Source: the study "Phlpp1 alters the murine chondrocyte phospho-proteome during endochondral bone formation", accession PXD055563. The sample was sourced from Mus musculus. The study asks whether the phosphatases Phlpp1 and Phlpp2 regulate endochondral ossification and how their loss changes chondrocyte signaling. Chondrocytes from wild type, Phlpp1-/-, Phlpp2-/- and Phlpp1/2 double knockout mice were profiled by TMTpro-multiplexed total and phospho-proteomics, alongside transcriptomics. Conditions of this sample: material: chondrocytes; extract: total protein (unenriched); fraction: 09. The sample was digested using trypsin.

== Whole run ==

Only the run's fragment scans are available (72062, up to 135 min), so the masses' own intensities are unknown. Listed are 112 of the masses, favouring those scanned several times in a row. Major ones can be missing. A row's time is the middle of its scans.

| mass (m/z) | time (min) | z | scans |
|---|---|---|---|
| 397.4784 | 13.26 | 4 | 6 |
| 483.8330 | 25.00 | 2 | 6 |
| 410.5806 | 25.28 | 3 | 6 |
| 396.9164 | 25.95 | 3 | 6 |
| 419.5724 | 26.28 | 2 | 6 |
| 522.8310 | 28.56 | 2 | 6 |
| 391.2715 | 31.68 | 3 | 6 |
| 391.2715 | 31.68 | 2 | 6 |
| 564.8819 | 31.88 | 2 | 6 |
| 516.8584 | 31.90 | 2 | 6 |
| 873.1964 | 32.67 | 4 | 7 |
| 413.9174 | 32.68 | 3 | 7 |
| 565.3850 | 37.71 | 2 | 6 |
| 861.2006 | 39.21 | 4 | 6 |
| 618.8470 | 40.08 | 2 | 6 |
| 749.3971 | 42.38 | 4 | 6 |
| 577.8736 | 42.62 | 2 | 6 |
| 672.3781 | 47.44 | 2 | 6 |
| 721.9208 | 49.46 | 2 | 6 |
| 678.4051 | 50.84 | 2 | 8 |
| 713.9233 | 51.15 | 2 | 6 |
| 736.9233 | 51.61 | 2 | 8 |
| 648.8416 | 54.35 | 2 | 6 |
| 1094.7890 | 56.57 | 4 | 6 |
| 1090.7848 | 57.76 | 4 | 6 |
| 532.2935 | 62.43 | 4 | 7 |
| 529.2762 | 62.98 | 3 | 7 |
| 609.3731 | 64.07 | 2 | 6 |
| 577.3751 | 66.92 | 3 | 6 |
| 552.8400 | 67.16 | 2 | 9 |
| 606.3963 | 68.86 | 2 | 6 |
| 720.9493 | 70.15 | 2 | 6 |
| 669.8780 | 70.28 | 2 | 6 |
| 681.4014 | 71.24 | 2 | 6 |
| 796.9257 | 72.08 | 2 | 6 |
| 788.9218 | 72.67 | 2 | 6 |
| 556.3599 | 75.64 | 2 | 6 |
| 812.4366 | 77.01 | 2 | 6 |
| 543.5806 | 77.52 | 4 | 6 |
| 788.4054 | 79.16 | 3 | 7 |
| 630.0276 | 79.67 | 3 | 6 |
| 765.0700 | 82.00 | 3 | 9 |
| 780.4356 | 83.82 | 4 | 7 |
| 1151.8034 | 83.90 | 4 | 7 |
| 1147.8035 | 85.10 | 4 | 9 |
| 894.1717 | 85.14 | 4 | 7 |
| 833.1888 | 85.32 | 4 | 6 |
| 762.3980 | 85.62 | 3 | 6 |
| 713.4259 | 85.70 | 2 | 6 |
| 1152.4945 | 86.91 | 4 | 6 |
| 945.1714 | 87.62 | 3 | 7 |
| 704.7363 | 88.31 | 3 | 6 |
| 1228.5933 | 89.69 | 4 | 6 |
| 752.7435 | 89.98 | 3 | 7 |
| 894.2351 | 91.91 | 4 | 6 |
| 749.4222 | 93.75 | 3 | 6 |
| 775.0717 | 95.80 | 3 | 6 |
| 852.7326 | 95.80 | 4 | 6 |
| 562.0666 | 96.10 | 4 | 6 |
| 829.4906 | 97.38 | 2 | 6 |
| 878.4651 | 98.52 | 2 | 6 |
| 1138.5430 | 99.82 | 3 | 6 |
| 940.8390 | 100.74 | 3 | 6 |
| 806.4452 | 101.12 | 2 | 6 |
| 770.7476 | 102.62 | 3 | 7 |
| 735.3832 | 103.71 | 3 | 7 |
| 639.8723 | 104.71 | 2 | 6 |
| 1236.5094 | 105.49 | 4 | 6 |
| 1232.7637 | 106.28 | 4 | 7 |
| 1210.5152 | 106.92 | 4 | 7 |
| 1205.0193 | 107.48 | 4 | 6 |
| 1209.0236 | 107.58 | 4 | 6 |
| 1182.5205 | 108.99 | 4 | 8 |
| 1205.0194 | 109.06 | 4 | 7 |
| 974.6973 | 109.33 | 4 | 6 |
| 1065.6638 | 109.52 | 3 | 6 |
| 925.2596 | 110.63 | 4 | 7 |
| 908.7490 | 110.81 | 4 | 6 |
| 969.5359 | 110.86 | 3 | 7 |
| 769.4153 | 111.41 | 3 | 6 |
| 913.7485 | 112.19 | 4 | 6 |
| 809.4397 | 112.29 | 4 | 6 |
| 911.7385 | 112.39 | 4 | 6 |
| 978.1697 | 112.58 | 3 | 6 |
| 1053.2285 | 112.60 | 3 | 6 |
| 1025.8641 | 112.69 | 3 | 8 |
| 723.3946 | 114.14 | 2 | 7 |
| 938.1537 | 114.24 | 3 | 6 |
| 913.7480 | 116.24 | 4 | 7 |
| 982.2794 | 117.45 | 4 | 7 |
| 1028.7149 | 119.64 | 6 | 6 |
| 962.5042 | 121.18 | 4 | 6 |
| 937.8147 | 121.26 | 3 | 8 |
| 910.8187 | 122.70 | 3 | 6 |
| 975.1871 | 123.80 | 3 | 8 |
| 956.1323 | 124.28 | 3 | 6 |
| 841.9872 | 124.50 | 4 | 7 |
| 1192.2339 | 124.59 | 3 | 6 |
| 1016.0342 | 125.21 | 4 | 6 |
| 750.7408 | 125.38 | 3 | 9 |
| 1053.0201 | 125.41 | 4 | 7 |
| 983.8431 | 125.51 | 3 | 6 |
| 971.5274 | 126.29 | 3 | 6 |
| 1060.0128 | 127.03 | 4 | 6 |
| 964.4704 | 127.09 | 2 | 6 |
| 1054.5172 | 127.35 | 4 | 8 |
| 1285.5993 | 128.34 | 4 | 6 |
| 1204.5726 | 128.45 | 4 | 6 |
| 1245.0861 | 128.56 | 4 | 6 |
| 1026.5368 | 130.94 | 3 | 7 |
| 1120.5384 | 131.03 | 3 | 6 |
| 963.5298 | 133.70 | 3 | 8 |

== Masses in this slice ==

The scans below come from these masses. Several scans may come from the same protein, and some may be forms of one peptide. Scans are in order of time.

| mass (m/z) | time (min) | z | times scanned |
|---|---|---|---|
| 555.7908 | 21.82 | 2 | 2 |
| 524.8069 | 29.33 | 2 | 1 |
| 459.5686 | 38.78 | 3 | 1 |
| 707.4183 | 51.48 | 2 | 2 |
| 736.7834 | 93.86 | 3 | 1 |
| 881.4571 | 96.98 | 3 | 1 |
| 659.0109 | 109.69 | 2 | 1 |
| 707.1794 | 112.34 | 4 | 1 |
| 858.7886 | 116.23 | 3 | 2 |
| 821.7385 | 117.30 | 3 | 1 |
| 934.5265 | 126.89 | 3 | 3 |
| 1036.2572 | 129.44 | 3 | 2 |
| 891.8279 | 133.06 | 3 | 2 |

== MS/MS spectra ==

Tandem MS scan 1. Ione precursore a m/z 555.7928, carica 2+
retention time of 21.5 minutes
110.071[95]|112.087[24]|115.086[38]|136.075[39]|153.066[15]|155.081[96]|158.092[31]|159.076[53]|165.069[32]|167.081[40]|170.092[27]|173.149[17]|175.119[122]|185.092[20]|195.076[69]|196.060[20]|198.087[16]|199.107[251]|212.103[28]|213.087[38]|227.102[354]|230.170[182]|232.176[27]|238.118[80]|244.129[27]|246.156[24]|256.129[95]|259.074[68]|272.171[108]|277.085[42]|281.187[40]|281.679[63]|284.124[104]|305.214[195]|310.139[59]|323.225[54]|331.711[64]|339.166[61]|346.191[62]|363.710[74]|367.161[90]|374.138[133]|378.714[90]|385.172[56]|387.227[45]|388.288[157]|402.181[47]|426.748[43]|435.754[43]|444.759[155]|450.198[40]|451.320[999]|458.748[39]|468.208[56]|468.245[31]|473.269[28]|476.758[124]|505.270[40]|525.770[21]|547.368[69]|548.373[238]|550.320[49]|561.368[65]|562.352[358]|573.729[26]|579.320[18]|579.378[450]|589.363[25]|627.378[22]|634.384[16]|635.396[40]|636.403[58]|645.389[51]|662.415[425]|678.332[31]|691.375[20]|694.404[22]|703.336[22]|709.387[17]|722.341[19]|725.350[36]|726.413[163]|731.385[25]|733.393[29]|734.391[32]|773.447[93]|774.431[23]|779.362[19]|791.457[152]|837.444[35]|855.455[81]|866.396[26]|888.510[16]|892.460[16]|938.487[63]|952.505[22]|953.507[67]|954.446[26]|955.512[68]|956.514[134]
Peak labels: {"b2": 159.076, "b3-H2O": 238.118, "b3": 256.129, "int(GPE)": 284.124, "whole tag": 305.214, "b4-H2O": 367.161, "int(PEM[Oxidation])": 374.138, "b4": 385.172, "y5-CH4SO++": 444.759, "y1": 451.320, "b5-CH4SO": 468.208, "y5-NH3++": 468.245, "y6-CH4SO++": 473.269, "y5++": 476.758, "y6++": 505.270, "y2-H2O": 561.368, "y2-NH3": 562.352, "y2": 579.378, "y3-CH4SO": 662.415, "y3-NH3": 709.387, "y3": 726.413, "y4-CH4SO": 791.457, "y4-H2O": 837.444, "y4": 855.455, "y5-CH4SO": 888.510, "y5": 952.505}
Call: TGPEM[Oxidation]QK[TMTpro]
Match probability: 99%

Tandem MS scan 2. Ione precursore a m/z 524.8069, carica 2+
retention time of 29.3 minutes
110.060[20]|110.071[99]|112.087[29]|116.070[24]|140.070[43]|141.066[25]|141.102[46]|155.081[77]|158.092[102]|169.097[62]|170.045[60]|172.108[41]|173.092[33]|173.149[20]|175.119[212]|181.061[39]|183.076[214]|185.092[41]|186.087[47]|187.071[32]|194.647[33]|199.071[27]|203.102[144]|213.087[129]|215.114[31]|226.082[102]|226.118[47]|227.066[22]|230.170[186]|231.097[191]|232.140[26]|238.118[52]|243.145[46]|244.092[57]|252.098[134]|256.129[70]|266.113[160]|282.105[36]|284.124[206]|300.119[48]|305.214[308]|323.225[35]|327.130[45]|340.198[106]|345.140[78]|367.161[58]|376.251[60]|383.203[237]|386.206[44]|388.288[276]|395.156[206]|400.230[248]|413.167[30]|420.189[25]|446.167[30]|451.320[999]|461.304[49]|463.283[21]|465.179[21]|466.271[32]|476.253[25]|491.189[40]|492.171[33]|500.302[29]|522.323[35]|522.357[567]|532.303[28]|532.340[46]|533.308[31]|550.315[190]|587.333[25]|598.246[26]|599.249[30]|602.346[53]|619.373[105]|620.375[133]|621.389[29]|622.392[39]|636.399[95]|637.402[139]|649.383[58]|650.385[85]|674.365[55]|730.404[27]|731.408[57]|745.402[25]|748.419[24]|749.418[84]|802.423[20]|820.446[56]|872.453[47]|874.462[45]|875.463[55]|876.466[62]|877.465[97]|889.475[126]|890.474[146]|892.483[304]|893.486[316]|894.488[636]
Peak labels: {"immonium R-NH3": 112.087, "y1-NH3": 158.092, "y1": 175.119, "y2-NH3": 215.114, "y2": 232.140, "whole tag": 305.214, "b1": 376.251, "y4-NH3": 383.203, "y4": 400.230, "b2": 463.283, "a3": 522.323, "b3-H2O": 532.303, "b3": 550.315, "a4": 621.389, "b4": 649.383}
Call: [TMTpro]-ASSVPAGR
Match probability: 90%

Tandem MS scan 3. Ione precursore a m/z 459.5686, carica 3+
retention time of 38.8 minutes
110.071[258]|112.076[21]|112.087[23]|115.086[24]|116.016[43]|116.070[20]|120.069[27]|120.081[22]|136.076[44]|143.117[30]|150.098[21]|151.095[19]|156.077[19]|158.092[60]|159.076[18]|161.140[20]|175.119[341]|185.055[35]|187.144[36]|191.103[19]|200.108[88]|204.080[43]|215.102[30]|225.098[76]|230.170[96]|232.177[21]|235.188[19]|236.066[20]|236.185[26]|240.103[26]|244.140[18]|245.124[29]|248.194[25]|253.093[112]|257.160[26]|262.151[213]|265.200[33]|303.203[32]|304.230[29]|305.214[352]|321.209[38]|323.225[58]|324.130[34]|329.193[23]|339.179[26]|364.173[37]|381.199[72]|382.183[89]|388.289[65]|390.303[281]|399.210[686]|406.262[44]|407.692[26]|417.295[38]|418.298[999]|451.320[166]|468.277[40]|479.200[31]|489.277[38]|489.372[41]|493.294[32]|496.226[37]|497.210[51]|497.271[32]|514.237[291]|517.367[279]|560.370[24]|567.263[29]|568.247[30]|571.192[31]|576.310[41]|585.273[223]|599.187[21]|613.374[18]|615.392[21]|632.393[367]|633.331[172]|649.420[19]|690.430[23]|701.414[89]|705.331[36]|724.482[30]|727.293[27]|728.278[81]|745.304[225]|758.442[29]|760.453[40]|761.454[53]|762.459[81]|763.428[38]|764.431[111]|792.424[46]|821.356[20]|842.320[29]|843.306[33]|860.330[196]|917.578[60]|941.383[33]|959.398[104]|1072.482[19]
Peak labels: {"immonium H": 110.071, "immonium R-NH3": 112.087, "y1-NH3": 158.092, "y1": 175.119, "y3-H2O++": 191.103, "y3++": 200.108, "int(VD)": 215.102, "int(HS)": 225.098, "y2-H2O": 244.140, "y2-NH3": 245.124, "int(DH)": 253.093, "y2": 262.151, "whole tag": 305.214, "int(ADH)": 324.130, "y3-H2O": 381.199, "y3-NH3": 382.183, "a1": 390.303, "y3": 399.210, "b1": 418.298, "a2": 489.372, "y4-H2O": 496.226, "y4-NH3": 497.210, "y4": 514.237, "b2": 517.367, "y5-H2O": 567.263, "y5-NH3": 568.247, "y5": 585.273, "b3": 632.393, "y6-H2O": 727.293, "y6-NH3": 728.278, "y6": 745.304, "a4": 764.431, "b4": 792.424, "y7-H2O": 842.320, "y7-NH3": 843.306, "y7": 860.330, "y8-H2O": 941.383, "y8": 959.398}
Call: [TMTpro]-LVDC[Carbamidomethyl]ADHSR
Match probability: 99%

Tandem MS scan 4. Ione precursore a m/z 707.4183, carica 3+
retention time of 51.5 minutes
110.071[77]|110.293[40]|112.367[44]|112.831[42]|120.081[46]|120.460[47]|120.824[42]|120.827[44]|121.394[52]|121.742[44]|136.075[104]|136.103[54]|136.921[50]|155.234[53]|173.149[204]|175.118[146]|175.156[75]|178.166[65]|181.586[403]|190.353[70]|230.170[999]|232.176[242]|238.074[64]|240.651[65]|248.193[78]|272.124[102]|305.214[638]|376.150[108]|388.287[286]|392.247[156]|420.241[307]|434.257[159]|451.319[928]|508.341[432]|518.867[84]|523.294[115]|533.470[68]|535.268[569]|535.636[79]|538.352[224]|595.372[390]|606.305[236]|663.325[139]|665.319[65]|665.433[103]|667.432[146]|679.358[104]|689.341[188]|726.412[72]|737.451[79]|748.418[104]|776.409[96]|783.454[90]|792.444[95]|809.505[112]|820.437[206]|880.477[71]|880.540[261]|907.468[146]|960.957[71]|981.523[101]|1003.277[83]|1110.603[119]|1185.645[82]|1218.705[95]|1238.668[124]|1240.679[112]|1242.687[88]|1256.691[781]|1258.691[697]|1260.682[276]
Peak labels: -
Call: none found
Seems to contain ions of: [TMTpro]-DDATLSGK[TMTpro] [z=2] - y1 451.319, y2 508.341, b2 535.268, y3 595.372, b3 606.305, y5 809.505, b5 820.437, y6 880.540, b6 907.468

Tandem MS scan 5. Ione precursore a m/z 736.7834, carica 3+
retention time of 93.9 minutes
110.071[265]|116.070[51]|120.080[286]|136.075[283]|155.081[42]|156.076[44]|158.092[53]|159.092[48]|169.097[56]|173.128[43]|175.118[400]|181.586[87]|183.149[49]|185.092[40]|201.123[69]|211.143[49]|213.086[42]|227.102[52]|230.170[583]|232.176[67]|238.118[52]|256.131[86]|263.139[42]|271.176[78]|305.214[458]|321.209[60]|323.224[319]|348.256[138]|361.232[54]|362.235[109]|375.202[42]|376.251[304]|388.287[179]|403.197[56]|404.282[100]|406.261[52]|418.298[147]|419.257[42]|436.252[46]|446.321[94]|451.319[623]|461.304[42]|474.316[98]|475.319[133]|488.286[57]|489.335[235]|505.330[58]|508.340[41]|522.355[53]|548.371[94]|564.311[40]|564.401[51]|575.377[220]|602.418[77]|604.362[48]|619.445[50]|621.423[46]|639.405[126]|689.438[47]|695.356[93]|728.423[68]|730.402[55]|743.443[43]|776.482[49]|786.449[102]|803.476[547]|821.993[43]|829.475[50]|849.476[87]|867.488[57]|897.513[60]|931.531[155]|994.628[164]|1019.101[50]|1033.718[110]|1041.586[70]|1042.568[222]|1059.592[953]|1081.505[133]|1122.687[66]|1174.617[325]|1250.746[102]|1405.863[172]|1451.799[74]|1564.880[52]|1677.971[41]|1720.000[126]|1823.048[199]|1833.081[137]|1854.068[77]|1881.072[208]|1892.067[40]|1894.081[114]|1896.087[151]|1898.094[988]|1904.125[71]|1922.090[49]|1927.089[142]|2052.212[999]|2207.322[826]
Peak labels: {"immonium F": 120.080, "y1-NH3": 158.092, "y1": 175.118, "int(PGT-H2O)": 238.118, "int(PGT)": 256.131, "y2-NH3": 271.176, "whole tag": 305.214, "a1": 348.256, "b1": 376.251, "int(PGTF)": 403.197, "b2": 489.335, "b5++": 575.377, "b3": 602.418, "b6++": 639.405, "b8-NH3++": 743.443, "y7-NH3": 786.449, "y7": 803.476, "b10-H2O++": 821.993, "y8": 931.531, "y9-H2O": 1041.586, "y9-NH3": 1042.568, "y9": 1059.592, "y10": 1174.617, "b7": 1405.863, "y12": 1720.000, "y13": 1833.081}
Call: [TMTpro]-ALLK[TMTpro]DQQPGTFLLR
Match probability: 99%

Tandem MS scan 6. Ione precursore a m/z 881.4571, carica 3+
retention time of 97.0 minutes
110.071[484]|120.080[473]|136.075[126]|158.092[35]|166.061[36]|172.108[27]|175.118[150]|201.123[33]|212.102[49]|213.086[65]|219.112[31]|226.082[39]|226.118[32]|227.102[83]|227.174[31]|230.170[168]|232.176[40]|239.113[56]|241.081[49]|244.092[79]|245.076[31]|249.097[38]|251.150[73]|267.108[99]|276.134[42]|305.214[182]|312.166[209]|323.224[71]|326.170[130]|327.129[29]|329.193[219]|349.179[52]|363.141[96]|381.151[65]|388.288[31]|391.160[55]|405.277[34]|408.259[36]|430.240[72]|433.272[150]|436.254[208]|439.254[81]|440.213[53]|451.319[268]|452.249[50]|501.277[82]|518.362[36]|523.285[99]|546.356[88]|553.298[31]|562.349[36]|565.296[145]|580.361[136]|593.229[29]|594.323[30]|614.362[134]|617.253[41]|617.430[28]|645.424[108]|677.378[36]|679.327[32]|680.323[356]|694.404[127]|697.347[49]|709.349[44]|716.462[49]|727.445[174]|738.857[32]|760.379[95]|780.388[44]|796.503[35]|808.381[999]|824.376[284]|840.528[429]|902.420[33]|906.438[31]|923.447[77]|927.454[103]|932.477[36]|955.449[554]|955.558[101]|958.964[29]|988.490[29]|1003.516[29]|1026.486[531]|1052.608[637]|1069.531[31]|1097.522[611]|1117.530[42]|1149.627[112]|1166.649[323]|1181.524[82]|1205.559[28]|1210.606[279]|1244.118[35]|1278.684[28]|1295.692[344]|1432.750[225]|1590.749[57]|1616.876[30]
Peak labels: {"immonium H": 110.071, "immonium F": 120.080, "y1-NH3": 158.092, "y1": 175.118, "int(NP)": 212.102, "int(PD)": 213.086, "int(FA)": 219.112, "int(II)": 227.174, "int(HE-CO)": 239.113, "int(DQ)": 244.092, "int(ED)": 245.076, "int(HE-H2O)": 249.097, "int(LH)": 251.150, "int(HE)": 267.108, "int(QF)": 276.134, "whole tag": 305.214, "y3-NH3": 312.166, "int(PDI)": 326.170, "int(NPD)": 327.129, "y3": 329.193, "int(HEN-H2O)": 363.141, "int(HEN)": 381.151, "int(DQF)": 391.160, "a1": 408.259, "y4": 430.240, "b1": 436.254, "int(PDII)": 439.254, "int(NPDI)": 440.213, "y5": 501.277, "b2": 565.296, "y6": 614.362, "b3": 680.323, "y7": 727.445, "b10++": 738.857, "a4": 780.388, "b4": 808.381, "y8": 840.528, "a5": 927.454, "b5": 955.449, "y9": 955.558, "b6": 1026.486, "y10": 1052.608, "a7": 1069.531, "b7": 1097.522, "y11-NH3": 1149.627, "y11": 1166.649, "b8": 1210.606, "y12": 1295.692, "y13": 1432.750, "b11": 1590.749, "y15": 1616.876}
Call: [TMTpro]-MEDQFAALHENPDIIIATPGR
Match probability: 99%
Likely also present: [TMTpro]-M[Oxidation]AADDVEEYMIERPEPEFQDLNEK[TMTpro] [z=4] - y1 451.319, b2 523.285, y2 580.361, b3 594.323, y3 694.404, b4 709.349, b5 824.376, b6 923.447, b8 1181.524

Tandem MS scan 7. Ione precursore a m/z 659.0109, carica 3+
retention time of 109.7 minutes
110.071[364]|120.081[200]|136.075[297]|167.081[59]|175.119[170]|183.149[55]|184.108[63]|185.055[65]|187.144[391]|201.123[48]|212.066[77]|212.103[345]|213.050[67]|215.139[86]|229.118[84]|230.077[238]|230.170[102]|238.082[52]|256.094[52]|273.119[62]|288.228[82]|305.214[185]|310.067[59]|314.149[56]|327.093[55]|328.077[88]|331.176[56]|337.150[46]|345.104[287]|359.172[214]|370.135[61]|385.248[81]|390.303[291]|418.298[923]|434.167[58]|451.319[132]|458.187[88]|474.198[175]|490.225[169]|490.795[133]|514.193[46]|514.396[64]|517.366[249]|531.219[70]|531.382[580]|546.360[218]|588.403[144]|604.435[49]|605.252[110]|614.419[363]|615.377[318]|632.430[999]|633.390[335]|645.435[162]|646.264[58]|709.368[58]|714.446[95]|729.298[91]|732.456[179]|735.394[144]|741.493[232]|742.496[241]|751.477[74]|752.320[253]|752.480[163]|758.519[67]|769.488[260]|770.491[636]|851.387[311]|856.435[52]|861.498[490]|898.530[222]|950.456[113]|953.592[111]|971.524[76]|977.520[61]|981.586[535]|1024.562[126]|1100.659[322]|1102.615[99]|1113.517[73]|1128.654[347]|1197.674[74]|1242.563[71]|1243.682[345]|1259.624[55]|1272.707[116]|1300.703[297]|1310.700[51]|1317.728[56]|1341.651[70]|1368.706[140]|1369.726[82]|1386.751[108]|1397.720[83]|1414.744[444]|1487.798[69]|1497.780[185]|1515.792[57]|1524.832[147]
Peak labels: {"immonium F": 120.081, "immonium Y": 136.075, "y1": 175.119, "y2-NH3": 273.119, "whole tag": 305.214, "a1": 390.303, "b1": 418.298, "y4": 490.225, "b2": 546.360, "y5": 605.252, "b3-H2O": 615.377, "b3": 633.390, "b4-H2O": 714.446, "b4": 732.456, "y6": 752.320, "y7": 851.387, "b5": 861.498, "y8": 950.456, "b6": 1024.562, "y9": 1113.517, "y10": 1242.563}
Call: [TMTpro]-LQSVEYVVFDEADR with an M+1 precursor
Match probability: 99%

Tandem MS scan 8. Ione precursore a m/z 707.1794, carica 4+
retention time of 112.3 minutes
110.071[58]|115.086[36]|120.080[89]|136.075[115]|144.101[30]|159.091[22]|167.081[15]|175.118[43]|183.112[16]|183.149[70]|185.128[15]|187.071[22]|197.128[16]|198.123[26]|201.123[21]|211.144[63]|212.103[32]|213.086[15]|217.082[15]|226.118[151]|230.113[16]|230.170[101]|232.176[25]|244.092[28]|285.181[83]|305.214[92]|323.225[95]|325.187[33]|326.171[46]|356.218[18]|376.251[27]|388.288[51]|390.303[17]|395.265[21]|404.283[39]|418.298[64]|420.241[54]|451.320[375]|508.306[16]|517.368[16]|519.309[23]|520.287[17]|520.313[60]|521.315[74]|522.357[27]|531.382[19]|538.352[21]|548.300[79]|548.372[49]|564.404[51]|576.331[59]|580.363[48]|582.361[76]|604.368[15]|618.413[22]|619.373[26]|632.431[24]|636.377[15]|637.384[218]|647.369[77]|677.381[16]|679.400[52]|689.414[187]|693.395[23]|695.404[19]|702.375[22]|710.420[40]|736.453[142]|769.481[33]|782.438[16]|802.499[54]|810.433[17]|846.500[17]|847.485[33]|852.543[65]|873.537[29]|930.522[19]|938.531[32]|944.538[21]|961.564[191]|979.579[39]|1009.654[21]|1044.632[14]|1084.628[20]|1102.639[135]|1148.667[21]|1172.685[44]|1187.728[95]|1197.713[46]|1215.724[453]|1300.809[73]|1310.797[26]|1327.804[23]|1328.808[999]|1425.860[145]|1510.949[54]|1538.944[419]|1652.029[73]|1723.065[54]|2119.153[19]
Peak labels: {"immonium Y": 136.075, "int(SL-H2O)": 183.112, "int(LP-CO)": 183.149, "int(LA)": 185.128, "int(GE)": 187.071, "int(PQ-CO)": 198.123, "int(SL)": 201.123, "int(LP)": 211.144, "int(PQ)": 226.118, "whole tag": 305.214, "int(PQV)": 325.187, "int(PLLA)": 395.265, "y1": 451.320, "b3++": 508.306, "y2": 580.363, "y3-H2O": 619.373, "y3": 637.384, "y4": 736.453, "y5-H2O": 846.500, "y5-NH3": 847.485, "b2": 852.543, "y6-NH3": 944.538, "y6": 961.564, "b4-H2O": 1084.628, "b4": 1102.639, "a5": 1187.728, "b5-H2O": 1197.713, "b5": 1215.724, "a6": 1300.809, "b6-H2O": 1310.797, "b6": 1328.808, "b7": 1425.860, "a8": 1510.949, "b8": 1538.944, "b9": 1652.029, "b10": 1723.065}
Call: [TMTpro]-K[TMTpro]DYSLLPLLAAAPQVGEK[TMTpro]
Match probability: 98%

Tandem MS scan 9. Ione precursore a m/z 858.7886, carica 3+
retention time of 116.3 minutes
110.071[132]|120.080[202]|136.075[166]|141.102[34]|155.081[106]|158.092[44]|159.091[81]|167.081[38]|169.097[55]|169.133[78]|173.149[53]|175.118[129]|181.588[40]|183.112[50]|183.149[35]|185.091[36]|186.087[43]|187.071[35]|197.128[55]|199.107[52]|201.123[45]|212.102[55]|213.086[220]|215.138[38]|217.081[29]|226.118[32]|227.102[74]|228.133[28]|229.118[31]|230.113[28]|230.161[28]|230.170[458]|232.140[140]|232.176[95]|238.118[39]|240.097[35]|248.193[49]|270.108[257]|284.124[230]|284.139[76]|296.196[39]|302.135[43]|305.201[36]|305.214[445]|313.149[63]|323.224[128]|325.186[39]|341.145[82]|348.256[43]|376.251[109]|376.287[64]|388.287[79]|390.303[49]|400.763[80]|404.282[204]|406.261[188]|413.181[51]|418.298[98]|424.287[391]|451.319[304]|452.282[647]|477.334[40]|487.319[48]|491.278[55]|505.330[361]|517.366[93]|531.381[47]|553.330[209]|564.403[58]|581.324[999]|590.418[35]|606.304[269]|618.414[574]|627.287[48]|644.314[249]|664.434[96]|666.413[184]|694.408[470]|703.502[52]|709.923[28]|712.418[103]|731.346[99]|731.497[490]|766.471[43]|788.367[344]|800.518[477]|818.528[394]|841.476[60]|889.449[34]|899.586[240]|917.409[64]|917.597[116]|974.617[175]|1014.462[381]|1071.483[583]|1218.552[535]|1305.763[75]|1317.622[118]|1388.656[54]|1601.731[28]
Peak labels: {"immonium F": 120.080, "int(GP)": 155.081, "y1-NH3": 158.092, "immonium W": 159.091, "int(SP-H2O)": 167.081, "y1": 175.118, "int(LS-H2O)": 183.112, "int(SP)": 185.091, "int(DA)": 187.071, "int(PE-CO)": 199.107, "int(LS)": 201.123, "int(PD)": 213.086, "int(PE)": 227.102, "y2": 232.140, "int(GPD)": 270.108, "int(PDA)": 284.124, "int(PW)": 284.139, "whole tag": 305.214, "int(GPDA)": 341.145, "b1": 406.261, "int(PWE)": 413.181, "a2": 477.334, "b2-H2O": 487.319, "b2": 505.330, "a3": 590.418, "b3": 618.414, "y5-NH3": 627.287, "y5": 644.314, "a4": 703.502, "y6": 731.346, "b4": 731.497, "y7": 788.367, "b5-H2O": 800.518, "b5": 818.528, "b6-H2O": 899.586, "y8": 917.409, "b6": 917.597, "b7": 974.617, "y9": 1014.462, "y10": 1071.483, "y11": 1218.552, "y12": 1317.622, "y13": 1388.656}
Call: [TMTpro]-TVLLSVGPDAVFGPEGSPWEGR
Match probability: 99%

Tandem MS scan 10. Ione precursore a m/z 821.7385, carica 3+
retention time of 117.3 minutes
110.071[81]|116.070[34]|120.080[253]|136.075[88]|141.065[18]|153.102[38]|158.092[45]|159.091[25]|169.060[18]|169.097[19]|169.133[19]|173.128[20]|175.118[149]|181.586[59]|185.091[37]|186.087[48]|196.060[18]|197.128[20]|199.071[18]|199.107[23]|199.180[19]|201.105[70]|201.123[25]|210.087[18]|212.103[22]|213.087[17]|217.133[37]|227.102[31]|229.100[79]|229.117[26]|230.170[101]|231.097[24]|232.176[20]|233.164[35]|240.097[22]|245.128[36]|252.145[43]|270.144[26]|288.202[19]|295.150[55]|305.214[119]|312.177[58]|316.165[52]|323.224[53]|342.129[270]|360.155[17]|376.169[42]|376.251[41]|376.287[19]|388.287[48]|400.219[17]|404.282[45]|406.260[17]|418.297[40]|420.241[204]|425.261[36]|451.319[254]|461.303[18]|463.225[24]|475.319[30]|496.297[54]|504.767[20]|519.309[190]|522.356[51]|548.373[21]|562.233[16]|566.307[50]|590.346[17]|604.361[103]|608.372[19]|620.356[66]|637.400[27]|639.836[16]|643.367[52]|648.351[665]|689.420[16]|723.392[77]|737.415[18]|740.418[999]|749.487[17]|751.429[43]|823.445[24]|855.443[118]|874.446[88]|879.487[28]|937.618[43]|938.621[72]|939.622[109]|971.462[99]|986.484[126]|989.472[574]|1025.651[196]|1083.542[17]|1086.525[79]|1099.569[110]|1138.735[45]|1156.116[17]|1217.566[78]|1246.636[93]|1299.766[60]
Peak labels: {"immonium H": 110.071, "immonium F": 120.080, "y1-NH3": 158.092, "y1": 175.118, "int(DP-CO)": 185.091, "int(EP-CO)": 199.107, "int(PM-CO)": 201.105, "int(VE-CO)": 201.123, "int(DP)": 213.087, "int(PF-CO)": 217.133, "int(EP)": 227.102, "int(PM)": 229.100, "int(VE)": 229.117, "int(PF)": 245.128, "y2-NH3": 295.150, "whole tag": 305.214, "y2": 312.177, "int(PFA)": 316.165, "int(PED)": 342.129, "int(LMD)": 360.155, "int(PMF)": 376.169, "b1": 420.241, "y3": 425.261, "y4": 496.297, "b2": 519.309, "int(PFAIH)": 566.307, "a3": 620.356, "y5": 643.367, "b3": 648.351, "y6-NH3": 723.392, "y6": 740.418, "y7": 855.443, "b5": 874.446, "b6-H2O": 971.462, "y8": 986.484, "b6": 989.472, "b7": 1086.525, "y9": 1099.569, "b8": 1217.566, "y10": 1246.636}
Call: [TMTpro]-DVEPEDPMFLMDPFAIHR
Match probability: 99%

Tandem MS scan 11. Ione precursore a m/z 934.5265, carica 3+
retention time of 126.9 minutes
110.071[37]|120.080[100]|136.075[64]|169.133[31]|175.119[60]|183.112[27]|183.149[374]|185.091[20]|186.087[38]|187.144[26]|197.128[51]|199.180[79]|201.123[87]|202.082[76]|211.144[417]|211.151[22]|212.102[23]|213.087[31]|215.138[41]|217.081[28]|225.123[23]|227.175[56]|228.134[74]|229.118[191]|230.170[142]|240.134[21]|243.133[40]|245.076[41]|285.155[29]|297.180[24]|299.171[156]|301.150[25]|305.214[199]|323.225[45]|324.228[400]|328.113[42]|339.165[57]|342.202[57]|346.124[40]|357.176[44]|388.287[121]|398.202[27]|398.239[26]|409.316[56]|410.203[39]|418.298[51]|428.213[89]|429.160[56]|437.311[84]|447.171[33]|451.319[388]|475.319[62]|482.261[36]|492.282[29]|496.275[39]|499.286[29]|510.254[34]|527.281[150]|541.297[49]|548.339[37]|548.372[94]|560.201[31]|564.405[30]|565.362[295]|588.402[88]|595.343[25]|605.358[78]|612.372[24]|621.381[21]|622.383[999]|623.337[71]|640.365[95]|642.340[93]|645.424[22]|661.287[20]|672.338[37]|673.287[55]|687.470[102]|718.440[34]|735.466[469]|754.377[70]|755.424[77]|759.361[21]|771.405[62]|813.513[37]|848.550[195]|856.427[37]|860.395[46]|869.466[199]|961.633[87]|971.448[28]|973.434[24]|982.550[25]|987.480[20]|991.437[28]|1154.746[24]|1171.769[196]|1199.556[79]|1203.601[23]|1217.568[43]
Peak labels: {"int(VP-CO)": 169.133, "int(PI-CO)": 183.149, "int(NA)": 186.087, "int(TI-CO)": 187.144, "int(VP)": 197.128, "int(IL-CO)": 199.180, "a2": 201.123, "int(SN)": 202.082, "int(PI)": 211.144, "int(TI)": 215.138, "int(TD)": 217.081, "int(EL-H2O)": 225.123, "int(IL)": 227.175, "int(LN)": 228.134, "b2": 229.118, "int(EL)": 243.133, "int(DE)": 245.076, "int(LGN)": 285.155, "int(LNA)": 299.171, "int(SNV)": 301.150, "whole tag": 305.214, "int(PIL)": 324.228, "int(TDE-H2O)": 328.113, "int(ELN-H2O)": 339.165, "b3": 342.202, "int(TDE)": 346.124, "int(ELN)": 357.176, "int(SNVP)": 398.202, "int(ILGN)": 398.239, "int(ELNA)": 428.213, "int(PILI)": 437.311, "int(TDET)": 447.171, "y1": 451.319, "a5": 499.286, "b5-NH3": 510.254, "b5": 527.281, "y2-NH3": 548.339, "y2": 565.362, "y3-NH3": 605.358, "a6": 612.372, "y3": 622.383, "b6-NH3": 623.337, "b6": 640.365, "y4-NH3": 718.440, "y4": 735.466, "b7-NH3": 754.377, "b7": 771.405, "y5": 848.550, "y6": 961.633, "b9": 987.480, "y8-NH3": 1154.746, "y8": 1171.769, "b11-H2O": 1199.556, "b11": 1217.568}
Call: VELNALMTDETISNVPILILGNK[TMTpro]
Match probability: 99%

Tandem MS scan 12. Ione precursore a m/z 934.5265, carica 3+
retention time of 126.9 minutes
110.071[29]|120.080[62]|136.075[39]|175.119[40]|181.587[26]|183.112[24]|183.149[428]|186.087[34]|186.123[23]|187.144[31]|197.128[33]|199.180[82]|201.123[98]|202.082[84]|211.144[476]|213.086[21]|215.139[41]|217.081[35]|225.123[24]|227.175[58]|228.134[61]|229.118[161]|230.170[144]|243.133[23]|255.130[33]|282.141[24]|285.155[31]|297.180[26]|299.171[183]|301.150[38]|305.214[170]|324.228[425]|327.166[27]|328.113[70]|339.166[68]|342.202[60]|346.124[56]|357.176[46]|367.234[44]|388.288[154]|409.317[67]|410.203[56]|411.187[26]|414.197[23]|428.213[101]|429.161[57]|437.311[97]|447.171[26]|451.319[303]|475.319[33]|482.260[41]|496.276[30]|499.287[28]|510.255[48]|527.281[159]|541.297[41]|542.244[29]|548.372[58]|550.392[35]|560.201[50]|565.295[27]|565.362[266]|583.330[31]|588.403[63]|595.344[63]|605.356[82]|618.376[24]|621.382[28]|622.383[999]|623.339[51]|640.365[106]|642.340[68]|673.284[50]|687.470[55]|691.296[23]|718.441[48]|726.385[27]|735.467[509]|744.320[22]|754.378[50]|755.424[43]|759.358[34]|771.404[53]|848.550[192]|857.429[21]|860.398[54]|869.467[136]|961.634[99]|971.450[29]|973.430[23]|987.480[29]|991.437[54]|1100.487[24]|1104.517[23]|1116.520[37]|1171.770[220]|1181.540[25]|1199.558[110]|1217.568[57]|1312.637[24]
The same precursor as scan 11 and at about the same time. Shared peaks include scan 11's b11, y1, y2, y3, y4, y5, y6 and y8.
Peak labels: {"int(PI-CO)": 183.149, "int(NA)": 186.087, "int(TI-CO)": 187.144, "int(VP)": 197.128, "int(IL-CO)": 199.180, "a2": 201.123, "int(SN)": 202.082, "int(PI)": 211.144, "int(TI)": 215.139, "int(TD)": 217.081, "int(EL-H2O)": 225.123, "int(IL)": 227.175, "int(LN)": 228.134, "b2": 229.118, "int(EL)": 243.133, "int(LGN)": 285.155, "int(LNA)": 299.171, "int(SNV)": 301.150, "whole tag": 305.214, "int(PIL)": 324.228, "int(TDE-H2O)": 328.113, "int(ELN-H2O)": 339.166, "b3": 342.202, "int(TDE)": 346.124, "int(ELN)": 357.176, "int(ELNA)": 428.213, "int(PILI)": 437.311, "int(TDET)": 447.171, "y1": 451.319, "a5": 499.287, "b5-NH3": 510.255, "b5": 527.281, "int(PILIL)": 550.392, "y2": 565.362, "y3-NH3": 605.356, "y3": 622.383, "b6-NH3": 623.339, "b6": 640.365, "y4-NH3": 718.441, "y4": 735.467, "b7-NH3": 754.378, "b7": 771.404, "y5": 848.550, "y6": 961.634, "b9": 987.480, "b10": 1116.520, "y8": 1171.770, "b11-H2O": 1199.558, "b11": 1217.568, "b12-H2O": 1312.637}
Call: VELNALMTDETISNVPILILGNK[TMTpro]
Match probability: 99%

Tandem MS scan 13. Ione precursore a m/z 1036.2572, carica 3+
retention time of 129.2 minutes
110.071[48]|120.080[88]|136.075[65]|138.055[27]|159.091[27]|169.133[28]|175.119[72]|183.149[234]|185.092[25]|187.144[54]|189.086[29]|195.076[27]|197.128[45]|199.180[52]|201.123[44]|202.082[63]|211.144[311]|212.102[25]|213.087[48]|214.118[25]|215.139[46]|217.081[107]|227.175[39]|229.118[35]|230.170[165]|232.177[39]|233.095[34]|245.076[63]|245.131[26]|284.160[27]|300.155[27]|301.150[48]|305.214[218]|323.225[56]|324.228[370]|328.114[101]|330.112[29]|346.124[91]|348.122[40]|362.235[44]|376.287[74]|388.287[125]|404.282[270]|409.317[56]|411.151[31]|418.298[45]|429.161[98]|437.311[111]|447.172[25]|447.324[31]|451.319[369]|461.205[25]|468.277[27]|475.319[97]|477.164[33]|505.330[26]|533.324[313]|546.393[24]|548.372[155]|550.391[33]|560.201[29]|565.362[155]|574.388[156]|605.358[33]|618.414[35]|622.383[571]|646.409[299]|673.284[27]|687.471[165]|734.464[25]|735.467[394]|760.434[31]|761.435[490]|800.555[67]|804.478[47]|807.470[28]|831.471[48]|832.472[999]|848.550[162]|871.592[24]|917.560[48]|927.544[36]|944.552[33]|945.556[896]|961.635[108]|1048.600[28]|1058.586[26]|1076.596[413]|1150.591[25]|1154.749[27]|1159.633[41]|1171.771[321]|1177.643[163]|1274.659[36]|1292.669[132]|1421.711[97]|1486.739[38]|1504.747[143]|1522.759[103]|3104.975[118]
Compared with scan 11, the neutral mass is about 305.19 Da heavier. Shared peaks include that scan's y1, y2, y3, y4, y5, y6 and y8. Moved by the same mass: that scan's b5 to 832.472, b6 to 945.556, b7 to 1076.596, b9 to 1292.669, b11 to 1522.759.
Peak labels: {"int(VP-CO)": 169.133, "int(PI-CO)": 183.149, "int(TI-CO)": 187.144, "int(TD-CO)": 189.086, "int(VP)": 197.128, "int(IL-CO)": 199.180, "int(IS)": 201.123, "int(SN)": 202.082, "int(PI)": 211.144, "int(NV)": 214.118, "int(TI)": 215.139, "int(TD)": 217.081, "int(IL)": 227.175, "int(LN[Deamidated])": 229.118, "int(MT)": 233.095, "int(DE)": 245.076, "int(LM)": 245.131, "int(LN[Deamidated]A)": 300.155, "int(SNV)": 301.150, "whole tag": 305.214, "int(PIL)": 324.228, "int(TDE-H2O)": 328.114, "int(MTD-H2O)": 330.112, "int(TDE)": 346.124, "int(MTD)": 348.122, "a1": 376.287, "b1": 404.282, "int(PILI)": 437.311, "int(TDET)": 447.172, "y1": 451.319, "int(LMTD)": 461.205, "int(MTDE)": 477.164, "a2": 505.330, "b2": 533.324, "int(PILIL)": 550.391, "y2": 565.362, "y3-NH3": 605.358, "a3": 618.414, "y3": 622.383, "b3": 646.409, "y4": 735.467, "b4": 761.435, "a5": 804.478, "b5": 832.472, "y5": 848.550, "a6": 917.560, "b6-H2O": 927.544, "b6": 945.556, "y6": 961.635, "a7": 1048.600, "b7-H2O": 1058.586, "b7": 1076.596, "y8-NH3": 1154.749, "b8-H2O": 1159.633, "y8": 1171.771, "b8": 1177.643, "b9-H2O": 1274.659, "b9": 1292.669, "b10": 1421.711, "b11-H2O": 1504.747, "b11": 1522.759}
Call: [TMTpro]-VELN[Deamidated]ALMTDETISNVPILILGNK[TMTpro]
Match probability: 99%

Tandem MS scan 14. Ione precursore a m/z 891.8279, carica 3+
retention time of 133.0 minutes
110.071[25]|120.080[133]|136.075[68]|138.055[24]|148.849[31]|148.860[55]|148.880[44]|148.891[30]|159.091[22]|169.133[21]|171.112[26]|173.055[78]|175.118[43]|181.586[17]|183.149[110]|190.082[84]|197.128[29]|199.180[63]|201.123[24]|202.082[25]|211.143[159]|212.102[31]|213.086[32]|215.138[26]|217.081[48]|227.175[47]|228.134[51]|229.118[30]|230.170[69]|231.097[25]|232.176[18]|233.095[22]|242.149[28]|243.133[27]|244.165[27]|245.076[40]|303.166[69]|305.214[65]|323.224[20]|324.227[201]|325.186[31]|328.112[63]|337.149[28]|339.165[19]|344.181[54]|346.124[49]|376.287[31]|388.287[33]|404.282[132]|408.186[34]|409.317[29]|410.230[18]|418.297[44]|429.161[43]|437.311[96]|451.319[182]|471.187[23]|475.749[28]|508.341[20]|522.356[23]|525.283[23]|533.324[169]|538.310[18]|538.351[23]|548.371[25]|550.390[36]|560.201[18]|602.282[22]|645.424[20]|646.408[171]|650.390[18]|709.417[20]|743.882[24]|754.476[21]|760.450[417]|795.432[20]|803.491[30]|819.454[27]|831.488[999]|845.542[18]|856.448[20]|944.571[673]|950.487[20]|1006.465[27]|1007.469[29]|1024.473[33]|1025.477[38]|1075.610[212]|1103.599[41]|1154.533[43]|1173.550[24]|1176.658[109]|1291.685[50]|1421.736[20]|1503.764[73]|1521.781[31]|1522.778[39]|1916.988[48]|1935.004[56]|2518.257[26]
Against scan 13, the neutral mass is about 433.29 Da lighter. Shared peaks include scan 13's b1, b2 and b3.
Peak labels: {"int(VP-CO)": 169.133, "int(LG)": 171.112, "y2-NH3": 173.055, "int(PI-CO)": 183.149, "y2": 190.082, "int(VP)": 197.128, "int(IL-CO)": 199.180, "int(IS)": 201.123, "int(SN)": 202.082, "int(PI)": 211.143, "int(ET-H2O)": 213.086, "int(TI)": 215.138, "int(TD)": 217.081, "int(IL)": 227.175, "int(LN)": 228.134, "int(ET)": 231.097, "int(MT)": 233.095, "int(EL)": 243.133, "int(DE)": 245.076, "y3": 303.166, "whole tag": 305.214, "int(PIL)": 324.227, "int(TDE-H2O)": 328.112, "int(ETI)": 344.181, "int(TDE)": 346.124, "a1": 376.287, "b1": 404.282, "int(PILI)": 437.311, "b2": 533.324, "b3": 646.408, "b4": 760.450, "a5": 803.491, "b5": 831.488, "b6": 944.571, "b7": 1075.610, "b8": 1176.658, "b9": 1291.685, "b11-H2O": 1503.764, "b11": 1521.781, "b11 iso1": 1522.778, "b15-H2O": 1916.988, "b15": 1935.004}
Call: [TMTpro]-VELNALMTDETISNVPILILGN
Match probability: 99%

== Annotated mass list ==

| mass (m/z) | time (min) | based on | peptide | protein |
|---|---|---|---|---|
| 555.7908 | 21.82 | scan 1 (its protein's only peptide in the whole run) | TGPEM[Oxidation]QK[TMTpro] | Minpp1 (rests on one peptide) |
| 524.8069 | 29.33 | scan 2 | [TMTpro]-ASSVPAGR | Ddx54 |
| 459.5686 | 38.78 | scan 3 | [TMTpro]-LVDC[Carbamidomethyl]ADHSR | Sar1a |
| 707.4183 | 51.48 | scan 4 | no label | - |
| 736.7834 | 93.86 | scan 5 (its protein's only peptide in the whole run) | [TMTpro]-ALLK[TMTpro]DQQPGTFLLR | Stat1 (rests on one peptide) |
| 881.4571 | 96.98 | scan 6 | [TMTpro]-MEDQFAALHENPDIIIATPGR | Ddx54 |
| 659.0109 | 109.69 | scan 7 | [TMTpro]-LQSVEYVVFDEADR with an M+1 precursor | Ddx54 |
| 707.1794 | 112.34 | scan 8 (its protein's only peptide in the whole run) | [TMTpro]-K[TMTpro]DYSLLPLLAAAPQVGEK[TMTpro] | Coil (rests on one peptide) |
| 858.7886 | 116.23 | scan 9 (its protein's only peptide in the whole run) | [TMTpro]-TVLLSVGPDAVFGPEGSPWEGR | Igsf3 (rests on one peptide) |
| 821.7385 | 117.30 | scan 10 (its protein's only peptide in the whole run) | [TMTpro]-DVEPEDPMFLMDPFAIHR | Mlf2 (rests on one peptide) |
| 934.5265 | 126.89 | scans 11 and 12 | VELNALMTDETISNVPILILGNK[TMTpro] | Sar1a |
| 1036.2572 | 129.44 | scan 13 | [TMTpro]-VELN[Deamidated]ALMTDETISNVPILILGNK[TMTpro] | Sar1a |
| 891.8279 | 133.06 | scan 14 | [TMTpro]-VELNALMTDETISNVPILILGN | Sar1a |

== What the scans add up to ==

- Scans 2, 6 and 7: 3 peptides of ATP-dependent RNA helicase DDX54 (Ddx54, Q8K4L0). These scans cover residues 205-225, 237-250 and 804-811 of its 874 residues.
- Scans 3, 11, 12, 13 and 14: 3 peptides of Small COPII coat GTPase SAR1A (Sar1a, P36536). These scans cover residues 99-107 and 113-135 of its 198 residues.